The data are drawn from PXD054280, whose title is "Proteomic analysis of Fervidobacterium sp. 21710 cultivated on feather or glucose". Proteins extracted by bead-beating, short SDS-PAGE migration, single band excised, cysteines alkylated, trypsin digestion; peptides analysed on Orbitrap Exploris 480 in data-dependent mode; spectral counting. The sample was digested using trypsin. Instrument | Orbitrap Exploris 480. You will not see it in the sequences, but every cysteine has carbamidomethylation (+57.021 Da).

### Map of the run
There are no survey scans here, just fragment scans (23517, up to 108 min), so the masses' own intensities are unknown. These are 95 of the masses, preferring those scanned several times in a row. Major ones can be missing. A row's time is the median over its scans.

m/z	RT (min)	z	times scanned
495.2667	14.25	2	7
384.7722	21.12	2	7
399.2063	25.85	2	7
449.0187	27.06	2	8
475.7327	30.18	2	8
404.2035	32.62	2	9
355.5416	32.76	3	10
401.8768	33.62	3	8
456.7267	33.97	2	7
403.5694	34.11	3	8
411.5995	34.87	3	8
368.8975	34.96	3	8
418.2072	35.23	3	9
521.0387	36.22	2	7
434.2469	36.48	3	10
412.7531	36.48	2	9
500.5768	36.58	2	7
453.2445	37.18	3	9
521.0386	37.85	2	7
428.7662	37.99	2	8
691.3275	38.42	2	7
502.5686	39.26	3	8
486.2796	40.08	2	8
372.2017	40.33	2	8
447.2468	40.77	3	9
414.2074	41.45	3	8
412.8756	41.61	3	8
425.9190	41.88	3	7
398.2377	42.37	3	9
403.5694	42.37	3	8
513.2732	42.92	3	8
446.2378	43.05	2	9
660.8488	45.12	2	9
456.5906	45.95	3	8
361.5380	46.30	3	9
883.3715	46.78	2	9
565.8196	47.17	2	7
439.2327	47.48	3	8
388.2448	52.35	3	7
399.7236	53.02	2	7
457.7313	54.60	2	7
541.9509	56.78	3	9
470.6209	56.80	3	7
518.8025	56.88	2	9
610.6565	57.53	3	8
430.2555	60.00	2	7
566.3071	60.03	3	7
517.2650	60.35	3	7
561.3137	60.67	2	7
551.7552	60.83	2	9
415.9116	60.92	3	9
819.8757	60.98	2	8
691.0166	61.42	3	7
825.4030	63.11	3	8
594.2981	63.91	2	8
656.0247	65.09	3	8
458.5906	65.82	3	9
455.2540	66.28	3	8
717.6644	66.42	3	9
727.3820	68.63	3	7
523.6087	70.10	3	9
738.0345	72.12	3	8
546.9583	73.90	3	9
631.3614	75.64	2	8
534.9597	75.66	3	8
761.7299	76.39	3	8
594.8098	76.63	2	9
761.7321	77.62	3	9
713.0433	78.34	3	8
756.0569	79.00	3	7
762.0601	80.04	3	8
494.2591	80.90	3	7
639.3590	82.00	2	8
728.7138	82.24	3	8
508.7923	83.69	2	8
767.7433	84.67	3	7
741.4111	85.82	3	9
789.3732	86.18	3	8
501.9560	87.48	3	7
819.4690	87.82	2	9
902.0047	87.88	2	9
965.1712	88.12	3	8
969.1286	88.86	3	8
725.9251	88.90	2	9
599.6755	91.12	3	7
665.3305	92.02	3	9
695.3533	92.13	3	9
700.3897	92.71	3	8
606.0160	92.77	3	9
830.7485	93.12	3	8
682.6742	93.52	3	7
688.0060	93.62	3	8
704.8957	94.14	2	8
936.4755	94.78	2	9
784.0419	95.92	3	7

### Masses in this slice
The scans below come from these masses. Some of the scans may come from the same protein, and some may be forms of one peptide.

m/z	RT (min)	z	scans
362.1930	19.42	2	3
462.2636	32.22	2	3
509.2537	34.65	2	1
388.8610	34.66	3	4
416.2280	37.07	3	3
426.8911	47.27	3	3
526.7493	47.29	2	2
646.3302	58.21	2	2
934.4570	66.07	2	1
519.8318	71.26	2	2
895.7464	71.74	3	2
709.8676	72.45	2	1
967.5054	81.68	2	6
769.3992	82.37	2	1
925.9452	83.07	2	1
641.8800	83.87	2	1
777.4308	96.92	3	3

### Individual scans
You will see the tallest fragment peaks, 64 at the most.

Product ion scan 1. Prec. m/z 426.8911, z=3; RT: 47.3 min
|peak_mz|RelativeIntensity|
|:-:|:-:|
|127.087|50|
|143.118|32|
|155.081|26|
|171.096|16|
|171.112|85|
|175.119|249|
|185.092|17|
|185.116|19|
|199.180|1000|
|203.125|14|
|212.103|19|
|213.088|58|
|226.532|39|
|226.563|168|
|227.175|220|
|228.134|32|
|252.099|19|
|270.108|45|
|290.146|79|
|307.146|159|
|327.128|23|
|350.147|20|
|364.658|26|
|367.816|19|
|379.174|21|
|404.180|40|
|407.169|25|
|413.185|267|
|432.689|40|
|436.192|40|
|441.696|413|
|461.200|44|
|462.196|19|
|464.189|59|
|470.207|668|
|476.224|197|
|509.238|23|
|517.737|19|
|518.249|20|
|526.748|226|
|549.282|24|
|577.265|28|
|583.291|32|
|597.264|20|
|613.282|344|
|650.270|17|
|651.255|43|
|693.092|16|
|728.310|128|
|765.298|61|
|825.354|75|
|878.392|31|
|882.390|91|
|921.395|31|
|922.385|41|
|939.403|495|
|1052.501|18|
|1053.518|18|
Peptide matches: {"IIIGGPDHWDR": "firm, 99%"}
Source protein: Peptidase S8 (ENT72_05035, A0A7C4VVZ5, Fervidobacterium pennivorans)
Annotated peaks:
* 199.180 = a2
* 470.207 = y8^2
* 939.403 = y8
* 441.696 = y7^2
* 613.282 = y4
* 413.185 = y6^2
* 175.119 = y1
* 526.748 = y9^2
* 227.175 = b2
* 476.224 = y3
* 307.146 = y4^2
* 728.310 = y5
* 882.390 = y7
* 171.112 = internal IG
* 290.146 = y2
* 213.088 = internal PD
* 127.087 = internal GP-CO
* 270.108 = internal GPD
* 461.200 = y8-H2O^2
* 651.255 = internal PDHWD
* 922.385 = y8-NH3
* 404.180 = y6-H2O^2
* 432.689 = y7-H2O^2
* 143.118 = internal IG-CO
* 583.291 = y10^2
* 228.134 = internal IGG
* 921.395 = y8-H2O
* 364.658 = y5^2
* 155.081 = internal GP
* 407.169 = internal GPDH
* 327.128 = internal GGPD
* 350.147 = internal PDH
* 212.103 = internal GGP
* 185.092 = internal PD-CO

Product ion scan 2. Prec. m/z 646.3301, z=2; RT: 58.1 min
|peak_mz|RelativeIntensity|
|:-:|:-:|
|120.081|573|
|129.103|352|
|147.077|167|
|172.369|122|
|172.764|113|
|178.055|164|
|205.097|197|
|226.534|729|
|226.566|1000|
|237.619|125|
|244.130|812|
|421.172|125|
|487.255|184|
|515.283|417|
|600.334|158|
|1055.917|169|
Peptide matches: {"FGTDLSALKDPQ": "firm, 99%"}
Source protein: Peptidase S8 (ENT72_05035, A0A7C4VVZ5, Fervidobacterium pennivorans)
Annotated peaks:
* 244.130 = y2
* 120.081 = imm(F)
* 205.097 = b2
* 487.255 = y4
* 147.077 = y1
* 600.334 = y5
* 421.172 = b4

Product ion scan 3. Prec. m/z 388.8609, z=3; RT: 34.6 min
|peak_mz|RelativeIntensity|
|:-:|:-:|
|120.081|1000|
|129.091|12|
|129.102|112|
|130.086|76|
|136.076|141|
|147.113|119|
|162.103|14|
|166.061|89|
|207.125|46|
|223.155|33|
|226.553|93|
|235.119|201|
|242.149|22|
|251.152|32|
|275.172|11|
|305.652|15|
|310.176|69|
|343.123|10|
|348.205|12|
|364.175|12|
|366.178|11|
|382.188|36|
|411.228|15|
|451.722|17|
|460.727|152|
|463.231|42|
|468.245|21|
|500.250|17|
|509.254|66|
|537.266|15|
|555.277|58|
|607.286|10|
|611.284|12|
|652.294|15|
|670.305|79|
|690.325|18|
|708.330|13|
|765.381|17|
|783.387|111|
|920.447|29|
Peptide matches: {"FPHIDSGTYK": "firm, 99%"}
Source protein: Peptidase S8 (ENT72_05035, A0A7C4VVZ5, Fervidobacterium pennivorans)
Annotated peaks:
* 120.081 = imm(F)
* 235.119 = internal PH
* 460.727 = y8^2
* 136.076 = imm(Y)
* 147.113 = y1
* 129.102 = y1-H2O
* 783.387 = y7
* 670.305 = y6
* 130.086 = y1-NH3
* 310.176 = y2
* 509.254 = y9^2
* 555.277 = y5
* 207.125 = internal PH-CO
* 463.231 = internal PHID
* 382.188 = b3
* 223.155 = internal HI-CO
* 251.152 = internal HI
* 920.447 = y8
* 468.245 = y4
* 500.250 = y9-H2O^2
* 765.381 = y7-H2O
* 451.722 = y8-H2O^2
* 305.652 = b5^2
* 652.294 = y6-H2O
* 537.266 = y5-H2O
* 411.228 = y3
* 348.205 = internal PHI
* 364.175 = b3-H2O
* 366.178 = internal HID
* 607.286 = internal PHIDSG

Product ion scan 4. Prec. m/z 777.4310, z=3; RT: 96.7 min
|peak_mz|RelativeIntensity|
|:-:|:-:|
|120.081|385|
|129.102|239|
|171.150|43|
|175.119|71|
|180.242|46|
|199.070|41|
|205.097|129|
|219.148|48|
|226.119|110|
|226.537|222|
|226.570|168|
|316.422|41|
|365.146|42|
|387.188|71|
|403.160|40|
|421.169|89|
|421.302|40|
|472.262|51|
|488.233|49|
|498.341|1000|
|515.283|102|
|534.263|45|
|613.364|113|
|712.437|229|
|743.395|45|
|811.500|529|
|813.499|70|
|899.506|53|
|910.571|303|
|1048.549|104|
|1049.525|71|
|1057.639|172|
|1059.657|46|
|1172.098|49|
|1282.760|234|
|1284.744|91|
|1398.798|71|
Compared with scan 2, this peptide measures about 1038.63 Da heavier. The peaks in common include that scan's b2 and b4. Shifted by that mass: that scan's y2 to 1282.760 (y11 here).
Peptide matches: {"FGTDLSALKDPQFVVVDPLLR": "firm, 99%"}
Source protein: Peptidase S8 (ENT72_05035, A0A7C4VVZ5, Fervidobacterium pennivorans)
Annotated peaks:
* 498.341 = y4
* 811.500 = y7
* 120.081 = imm(F)
* 910.571 = y8
* 1282.760 = y11
* 712.437 = y6
* 1057.639 = y9
* 205.097 = b2
* 613.364 = y5
* 226.119 = internal PQ
* 1048.549 = b10
* 421.169 = b4
* 387.188 = internal GTDL
* 175.119 = y1
* 534.263 = b5
* 403.160 = b4-H2O

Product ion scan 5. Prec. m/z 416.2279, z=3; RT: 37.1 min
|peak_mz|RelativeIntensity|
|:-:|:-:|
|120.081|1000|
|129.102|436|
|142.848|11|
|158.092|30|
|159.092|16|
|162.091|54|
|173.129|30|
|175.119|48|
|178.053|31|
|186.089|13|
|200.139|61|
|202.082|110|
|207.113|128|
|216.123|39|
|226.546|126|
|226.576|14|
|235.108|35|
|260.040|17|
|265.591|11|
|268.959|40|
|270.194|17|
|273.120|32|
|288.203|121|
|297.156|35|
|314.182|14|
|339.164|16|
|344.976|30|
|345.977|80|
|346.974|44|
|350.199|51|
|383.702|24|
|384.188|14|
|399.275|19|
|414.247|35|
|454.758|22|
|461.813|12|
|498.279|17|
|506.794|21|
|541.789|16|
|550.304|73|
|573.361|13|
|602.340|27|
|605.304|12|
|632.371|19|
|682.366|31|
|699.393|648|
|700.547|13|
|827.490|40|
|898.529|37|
Peptide matches: {"FSNAKPWQIR": "firm, 99%"}
Source protein: Peptidase S8 (ENT72_05035, A0A7C4VVZ5, Fervidobacterium pennivorans)
Annotated peaks:
* 120.081 = imm(F)
* 699.393 = y5
* 207.113 = a2
* 288.203 = y2
* 202.082 = internal SN
* 550.304 = y9^2
* 200.139 = internal AK
* 350.199 = y5^2
* 175.119 = y1
* 827.490 = y6
* 898.529 = y7
* 414.247 = y6^2
* 235.108 = b2
* 273.120 = internal SNA
* 682.366 = y5-NH3
* 158.092 = y1-NH3
* 602.340 = y4
* 506.794 = y8^2
* 498.279 = y8-NH3^2
* 270.194 = y2-H2O
* 541.789 = y9-NH3^2
* 159.092 = imm(W)
* 314.182 = internal NAK
* 186.089 = internal NA

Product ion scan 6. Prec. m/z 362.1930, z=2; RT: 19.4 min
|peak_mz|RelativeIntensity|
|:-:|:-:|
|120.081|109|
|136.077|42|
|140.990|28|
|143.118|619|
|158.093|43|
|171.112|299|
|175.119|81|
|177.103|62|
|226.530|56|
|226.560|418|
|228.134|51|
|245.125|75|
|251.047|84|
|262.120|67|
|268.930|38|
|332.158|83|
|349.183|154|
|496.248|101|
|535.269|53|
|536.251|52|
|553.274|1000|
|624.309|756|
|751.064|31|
Peptide matches: {"VAGFSSR": "firm, 99%"}
Source protein: Peptidase S8 (ENT72_05035, A0A7C4VVZ5, Fervidobacterium pennivorans)
Annotated peaks:
* 553.274 = y5
* 624.309 = y6
* 143.118 = a2
* 171.112 = b2
* 349.183 = y3
* 120.081 = imm(F)
* 496.248 = y4
* 332.158 = y3-NH3
* 175.119 = y1
* 245.125 = y2-NH3
* 536.251 = y5-NH3
* 228.134 = b3
* 158.093 = y1-NH3

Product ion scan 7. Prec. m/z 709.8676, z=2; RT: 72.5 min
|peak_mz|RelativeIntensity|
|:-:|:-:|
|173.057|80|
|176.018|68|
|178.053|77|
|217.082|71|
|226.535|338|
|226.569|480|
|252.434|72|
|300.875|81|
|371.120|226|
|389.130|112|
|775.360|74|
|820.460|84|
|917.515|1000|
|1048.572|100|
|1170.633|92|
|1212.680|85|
Peptide matches: {"DGESIPGGYAIALR": "good, 90%"}
Source protein: Peptidase S8 (ENT72_05035, A0A7C4VVZ5, Fervidobacterium pennivorans)
Annotated peaks:
* 917.515 = y9
* 371.120 = b4-H2O
* 389.130 = b4
* 820.460 = y8
* 173.057 = b2
* 217.082 = internal ES

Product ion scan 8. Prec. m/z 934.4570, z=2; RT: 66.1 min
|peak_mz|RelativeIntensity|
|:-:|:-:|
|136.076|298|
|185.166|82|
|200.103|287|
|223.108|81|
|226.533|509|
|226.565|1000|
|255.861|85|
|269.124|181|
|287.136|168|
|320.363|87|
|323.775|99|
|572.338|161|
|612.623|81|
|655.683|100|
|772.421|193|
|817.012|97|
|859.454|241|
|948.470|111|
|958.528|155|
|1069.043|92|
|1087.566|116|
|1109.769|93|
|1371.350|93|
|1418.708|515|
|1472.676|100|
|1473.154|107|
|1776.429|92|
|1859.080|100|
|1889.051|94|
Peptide matches: {"QASYPSFEVSPDATQLK": "good, 90%"}
Source protein: Peptidase S8 (ENT72_05035, A0A7C4VVZ5, Fervidobacterium pennivorans)
Annotated peaks:
* 1418.708 = y13
* 136.076 = imm(Y)
* 200.103 = b2
* 859.454 = y8
* 772.421 = y7
* 269.124 = b3-H2O
* 287.136 = b3
* 958.528 = y9
* 1087.566 = y10

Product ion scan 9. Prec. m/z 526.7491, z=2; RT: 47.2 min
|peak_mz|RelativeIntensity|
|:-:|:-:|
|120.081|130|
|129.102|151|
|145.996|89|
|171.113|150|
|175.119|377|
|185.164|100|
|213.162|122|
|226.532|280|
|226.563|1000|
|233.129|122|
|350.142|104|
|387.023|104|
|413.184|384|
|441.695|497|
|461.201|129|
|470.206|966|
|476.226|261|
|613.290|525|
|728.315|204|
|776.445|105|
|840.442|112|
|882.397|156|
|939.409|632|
Compared with scan 1, the neutral mass is about 226.17 Da lighter. Recurring here: that scan's y3, y4, y5, y6^2, y7, y7^2, y8 and y8^2.
Peptide matches: {"IGGPDHWDR": "firm, 99%"}
Source protein: Peptidase S8 (ENT72_05035, A0A7C4VVZ5, Fervidobacterium pennivorans)
Annotated peaks:
* 470.206 = y8^2
* 939.409 = y8
* 613.290 = y4
* 441.695 = y7^2
* 413.184 = y6^2
* 175.119 = y1
* 476.226 = y3
* 728.315 = y5
* 882.397 = y7
* 171.113 = b2
* 461.201 = y8-H2O^2

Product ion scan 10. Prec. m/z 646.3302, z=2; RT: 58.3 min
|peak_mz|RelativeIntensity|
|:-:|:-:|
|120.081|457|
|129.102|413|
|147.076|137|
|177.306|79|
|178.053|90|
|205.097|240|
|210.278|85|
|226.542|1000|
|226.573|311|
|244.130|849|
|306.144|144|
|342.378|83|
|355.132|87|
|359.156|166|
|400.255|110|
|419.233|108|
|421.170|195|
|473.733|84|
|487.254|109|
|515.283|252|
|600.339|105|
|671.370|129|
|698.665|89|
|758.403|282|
The same precursor as scan 2 and at about the same time. The peaks in common include that scan's b2, b4, y1, y2, y4 and y5.
Peptide matches: {"FGTDLSALKDPQ": "firm, 99%"}
Source protein: Peptidase S8 (ENT72_05035, A0A7C4VVZ5, Fervidobacterium pennivorans)
Annotated peaks:
* 244.130 = y2
* 120.081 = imm(F)
* 758.403 = y7
* 205.097 = b2
* 421.170 = b4
* 359.156 = y3
* 306.144 = b3
* 147.076 = y1
* 671.370 = y6
* 400.255 = internal SALK
* 487.254 = y4
* 600.339 = y5

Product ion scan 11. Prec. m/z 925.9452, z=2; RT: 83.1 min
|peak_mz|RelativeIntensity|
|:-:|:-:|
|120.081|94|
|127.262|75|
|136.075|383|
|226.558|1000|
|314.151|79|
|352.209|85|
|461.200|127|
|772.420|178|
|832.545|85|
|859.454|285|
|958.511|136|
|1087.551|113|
Compared with scan 8, the neutral mass is about 17.02 Da lighter. Shared peaks include scan 8's y7, y8, y9 and y10.
Peptide matches: {"[-17.0265]-QASYPSFEVSPDATQLK": "good, 90%"}
Source protein: Peptidase S8 (ENT72_05035, A0A7C4VVZ5, Fervidobacterium pennivorans)
Annotated peaks:
* 136.075 = imm(Y)
* 859.454 = y8
* 772.420 = y7
* 958.511 = y9
* 461.200 = internal PSFE
* 1087.551 = y10
* 120.081 = imm(F)

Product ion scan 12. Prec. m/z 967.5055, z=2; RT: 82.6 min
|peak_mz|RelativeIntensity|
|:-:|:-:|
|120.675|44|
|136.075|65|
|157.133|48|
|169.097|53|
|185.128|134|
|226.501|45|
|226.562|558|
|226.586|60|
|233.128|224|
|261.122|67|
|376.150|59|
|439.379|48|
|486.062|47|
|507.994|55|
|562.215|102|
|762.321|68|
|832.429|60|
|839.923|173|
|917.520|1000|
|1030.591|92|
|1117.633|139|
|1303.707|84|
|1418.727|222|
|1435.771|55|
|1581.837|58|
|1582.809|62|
Peptide matches: {"ALAPYDGESIPGGYAIALR": "good, 90%"}
Source protein: Peptidase S8 (ENT72_05035, A0A7C4VVZ5, Fervidobacterium pennivorans)
Annotated peaks:
* 917.520 = y9
* 233.128 = internal PY-CO
* 1418.727 = y14
* 839.923 = y16^2
* 1117.633 = y11
* 185.128 = b2
* 562.215 = internal PYDGE
* 1030.591 = y10
* 1303.707 = y13
* 261.122 = internal PY
* 136.075 = imm(Y)
* 376.150 = internal PYD
* 169.097 = internal AP
* 157.133 = a2

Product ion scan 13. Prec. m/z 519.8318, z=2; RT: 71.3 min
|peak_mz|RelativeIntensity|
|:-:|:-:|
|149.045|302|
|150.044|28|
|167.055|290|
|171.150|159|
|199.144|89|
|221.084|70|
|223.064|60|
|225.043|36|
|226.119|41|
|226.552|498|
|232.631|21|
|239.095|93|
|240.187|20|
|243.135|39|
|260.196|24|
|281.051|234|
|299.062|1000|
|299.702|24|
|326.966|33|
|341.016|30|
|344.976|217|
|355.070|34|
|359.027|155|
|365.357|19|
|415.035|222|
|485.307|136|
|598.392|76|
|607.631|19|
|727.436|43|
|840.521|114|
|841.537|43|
Peptide matches: {"VVLELPQIK": "firm, 99%"}
Source protein: Peptidase S8 (ENT72_05035, A0A7C4VVZ5, Fervidobacterium pennivorans)
Annotated peaks:
* 171.150 = a2
* 485.307 = y4
* 840.521 = y7
* 199.144 = b2
* 598.392 = y5
* 727.436 = y6
* 299.702 = y5^2
* 260.196 = y2

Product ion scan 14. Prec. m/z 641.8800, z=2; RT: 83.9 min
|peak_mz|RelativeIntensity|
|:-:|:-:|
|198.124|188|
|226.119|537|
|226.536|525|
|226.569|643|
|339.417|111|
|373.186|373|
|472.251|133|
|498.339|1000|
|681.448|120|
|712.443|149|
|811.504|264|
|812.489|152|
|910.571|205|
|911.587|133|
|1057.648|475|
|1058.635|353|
Relative to scan 4, the neutral mass is about 1047.53 Da lighter. Shared peaks include that scan's y4, y6, y7, y8 and y9.
Peptide matches: {"PQFVVVDPLLR": "firm, 99%"}
Source protein: Peptidase S8 (ENT72_05035, A0A7C4VVZ5, Fervidobacterium pennivorans)
Annotated peaks:
* 498.339 = y4
* 226.119 = b2
* 1057.648 = y9
* 373.186 = b3
* 811.504 = y7
* 910.571 = y8
* 198.124 = a2
* 712.443 = y6
* 472.251 = b4

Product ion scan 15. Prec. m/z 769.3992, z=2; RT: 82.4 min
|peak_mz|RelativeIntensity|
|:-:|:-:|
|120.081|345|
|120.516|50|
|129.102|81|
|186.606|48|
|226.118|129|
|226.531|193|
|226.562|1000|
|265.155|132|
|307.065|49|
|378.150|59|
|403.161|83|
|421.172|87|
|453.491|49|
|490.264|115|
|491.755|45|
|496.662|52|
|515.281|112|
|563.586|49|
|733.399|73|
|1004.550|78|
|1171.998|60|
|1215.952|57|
Relative to scan 10, the neutral mass is about 246.14 Da heavier. Shared peaks include scan 10's b4. Shifted by that mass: scan 10's y2 to 490.264 (y4 here), y4 to 733.399 (y6 here), y7 to 1004.550 (y9 here).
Peptide matches: {"FGTDLSALKDPQFV": "good, 90%"}
Source protein: Peptidase S8 (ENT72_05035, A0A7C4VVZ5, Fervidobacterium pennivorans)
Annotated peaks:
* 120.081 = imm(F)
* 265.155 = y2
* 490.264 = y4
* 421.172 = b4
* 403.161 = b4-H2O
* 1004.550 = y9
* 733.399 = y6

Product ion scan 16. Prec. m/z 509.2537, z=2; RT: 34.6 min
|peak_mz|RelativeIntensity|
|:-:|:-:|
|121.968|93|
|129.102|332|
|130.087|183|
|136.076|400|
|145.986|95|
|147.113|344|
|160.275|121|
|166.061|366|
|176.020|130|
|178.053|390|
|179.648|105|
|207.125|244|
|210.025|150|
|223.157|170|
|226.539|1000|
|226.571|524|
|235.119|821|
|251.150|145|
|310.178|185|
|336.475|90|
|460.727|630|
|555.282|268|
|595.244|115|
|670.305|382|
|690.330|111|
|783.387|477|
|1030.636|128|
Compared with scan 3, the neutral mass is about 147.07 Da lighter. Shared peaks include that scan's y1, y2, y5, y6, y7 and y8^2. Shifted by that mass: scan 3's b3 to 235.119 (b2 here).
Peptide matches: {"PHIDSGTYK": "firm, 99%"}
Source protein: Peptidase S8 (ENT72_05035, A0A7C4VVZ5, Fervidobacterium pennivorans)
Annotated peaks:
* 235.119 = b2
* 460.727 = y8^2
* 783.387 = y7
* 136.076 = imm(Y)
* 670.305 = y6
* 147.113 = y1
* 129.102 = y1-H2O
* 555.282 = y5
* 207.125 = a2
* 310.178 = y2
* 130.087 = y1-NH3
* 223.157 = internal HI-CO
* 251.150 = internal HI

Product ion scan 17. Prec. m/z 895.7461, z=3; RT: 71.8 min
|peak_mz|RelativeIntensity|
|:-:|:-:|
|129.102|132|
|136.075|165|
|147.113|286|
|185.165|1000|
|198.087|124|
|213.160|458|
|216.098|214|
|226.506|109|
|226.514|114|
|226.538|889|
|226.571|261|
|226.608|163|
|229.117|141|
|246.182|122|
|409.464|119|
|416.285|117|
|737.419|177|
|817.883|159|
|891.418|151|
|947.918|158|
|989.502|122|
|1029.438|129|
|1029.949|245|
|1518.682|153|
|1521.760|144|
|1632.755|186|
Peptide matches: {"LVENTAYDFNGNGWDHDTGYGLVK": "good, 90%"}
Source protein: Peptidase S8 (ENT72_05035, A0A7C4VVZ5, Fervidobacterium pennivorans)
Annotated peaks:
* 185.165 = a2
* 213.160 = b2
* 147.113 = y1
* 216.098 = internal NT
* 1632.755 = y15
* 737.419 = y7
* 136.075 = imm(Y)
* 947.918 = y17^2
* 1518.682 = y14
* 229.117 = internal VE
* 129.102 = y1-H2O
* 1029.438 = y18^2
* 198.087 = internal NT-H2O
* 989.502 = y9
* 246.182 = y2
* 416.285 = y4

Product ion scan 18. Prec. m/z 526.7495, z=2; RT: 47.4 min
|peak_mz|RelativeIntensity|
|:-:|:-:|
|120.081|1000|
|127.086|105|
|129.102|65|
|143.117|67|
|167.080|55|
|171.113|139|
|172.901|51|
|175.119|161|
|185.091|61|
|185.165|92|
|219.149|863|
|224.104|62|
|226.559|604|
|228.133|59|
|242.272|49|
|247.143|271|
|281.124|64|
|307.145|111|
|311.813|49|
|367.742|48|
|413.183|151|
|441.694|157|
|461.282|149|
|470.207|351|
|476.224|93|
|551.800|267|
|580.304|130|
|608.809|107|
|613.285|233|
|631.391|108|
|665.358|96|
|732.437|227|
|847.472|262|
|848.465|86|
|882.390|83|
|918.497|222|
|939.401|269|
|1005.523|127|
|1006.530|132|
The same precursor as scan 9 and at about the same time. Recurring here: that scan's y1, y3, y4, y6^2, y7, y7^2, y8 and y8^2.
Peptide matches: {"IGGPDHWDR": "firm, 99%"}
Source protein: Peptidase S8 (ENT72_05035, A0A7C4VVZ5, Fervidobacterium pennivorans)
Annotated peaks:
* 470.207 = y8^2
* 939.401 = y8
* 613.285 = y4
* 175.119 = y1
* 441.694 = y7^2
* 413.183 = y6^2
* 171.113 = b2
* 307.145 = y4^2
* 476.224 = y3
* 882.390 = y7
* 143.117 = a2
* 228.133 = b3

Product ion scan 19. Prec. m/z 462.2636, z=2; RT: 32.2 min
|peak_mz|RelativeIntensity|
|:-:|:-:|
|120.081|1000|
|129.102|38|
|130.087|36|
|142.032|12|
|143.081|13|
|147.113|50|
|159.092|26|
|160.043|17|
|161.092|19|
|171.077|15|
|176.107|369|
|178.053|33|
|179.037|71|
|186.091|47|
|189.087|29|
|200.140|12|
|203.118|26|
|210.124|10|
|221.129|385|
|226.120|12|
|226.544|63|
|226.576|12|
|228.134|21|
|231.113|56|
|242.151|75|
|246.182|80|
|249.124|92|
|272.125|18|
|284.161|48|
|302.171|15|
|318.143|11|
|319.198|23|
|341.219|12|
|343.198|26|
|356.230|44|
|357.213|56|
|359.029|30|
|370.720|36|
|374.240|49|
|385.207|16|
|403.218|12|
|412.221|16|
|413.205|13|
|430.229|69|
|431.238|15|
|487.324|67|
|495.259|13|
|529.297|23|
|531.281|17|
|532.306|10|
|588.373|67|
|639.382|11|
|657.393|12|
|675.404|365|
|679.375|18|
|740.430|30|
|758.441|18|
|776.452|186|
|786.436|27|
Peptide matches: {"FTSTLQVK": "firm, 99%"}
Source protein: Peptidase S8 (ENT72_05035, A0A7C4VVZ5, Fervidobacterium pennivorans)
Annotated peaks:
* 120.081 = imm(F)
* 221.129 = a2
* 675.404 = y6
* 776.452 = y7
* 249.124 = b2
* 246.182 = y2
* 242.151 = internal LQ
* 430.229 = internal STLQ
* 588.373 = y5
* 487.324 = y4
* 357.213 = y3-NH3
* 231.113 = b2-H2O
* 147.113 = y1
* 374.240 = y3
* 284.161 = internal STL-H2O
* 356.230 = y3-H2O
* 129.102 = y1-H2O
* 130.087 = y1-NH3
* 189.087 = internal TS
* 343.198 = internal TLQ
* 228.134 = internal QV
* 161.092 = internal TS-CO
* 758.441 = y7-H2O
* 171.077 = internal TS-H2O
* 302.171 = internal STL
* 657.393 = y6-H2O
* 341.219 = internal LQV
* 403.218 = internal TSTL
* 200.140 = internal QV-CO
* 318.143 = b3-H2O

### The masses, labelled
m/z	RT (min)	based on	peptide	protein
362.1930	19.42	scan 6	VAGFSSR	Peptidase S8 (A0A7C4VVZ5)
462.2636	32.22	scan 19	FTSTLQVK	Peptidase S8 (A0A7C4VVZ5)
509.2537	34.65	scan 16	PHIDSGTYK	Peptidase S8 (A0A7C4VVZ5)
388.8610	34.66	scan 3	FPHIDSGTYK	Peptidase S8 (A0A7C4VVZ5)
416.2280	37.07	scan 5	FSNAKPWQIR	Peptidase S8 (A0A7C4VVZ5)
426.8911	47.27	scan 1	IIIGGPDHWDR	Peptidase S8 (A0A7C4VVZ5)
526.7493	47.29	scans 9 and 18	IGGPDHWDR	Peptidase S8 (A0A7C4VVZ5)
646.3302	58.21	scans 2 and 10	FGTDLSALKDPQ	Peptidase S8 (A0A7C4VVZ5)
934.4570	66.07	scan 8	QASYPSFEVSPDATQLK	Peptidase S8 (A0A7C4VVZ5)
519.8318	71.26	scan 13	VVLELPQIK	Peptidase S8 (A0A7C4VVZ5)
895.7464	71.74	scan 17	LVENTAYDFNGNGWDHDTGYGLVK	Peptidase S8 (A0A7C4VVZ5)
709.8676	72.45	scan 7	DGESIPGGYAIALR	Peptidase S8 (A0A7C4VVZ5)
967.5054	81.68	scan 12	ALAPYDGESIPGGYAIALR	Peptidase S8 (A0A7C4VVZ5)
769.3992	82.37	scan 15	FGTDLSALKDPQFV	Peptidase S8 (A0A7C4VVZ5)
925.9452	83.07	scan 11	[-17.0265]-QASYPSFEVSPDATQLK	Peptidase S8 (A0A7C4VVZ5)
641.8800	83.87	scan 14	PQFVVVDPLLR	Peptidase S8 (A0A7C4VVZ5)
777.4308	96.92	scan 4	FGTDLSALKDPQFVVVDPLLR	Peptidase S8 (A0A7C4VVZ5)

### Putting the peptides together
- Scans 1, 2, 3, 4, 5, 6, 7, 8, 9, 10, 11, 12, 13, 14, 15, 16, 17, 18 and 19: 16 peptides of Peptidase S8 (ENT72_05035, A0A7C4VVZ5, Fervidobacterium pennivorans). These scans cover residues 83-91, 356-362, 426-435, 437-460, 518-557, 563-579 and 582-610 of its 699 residues.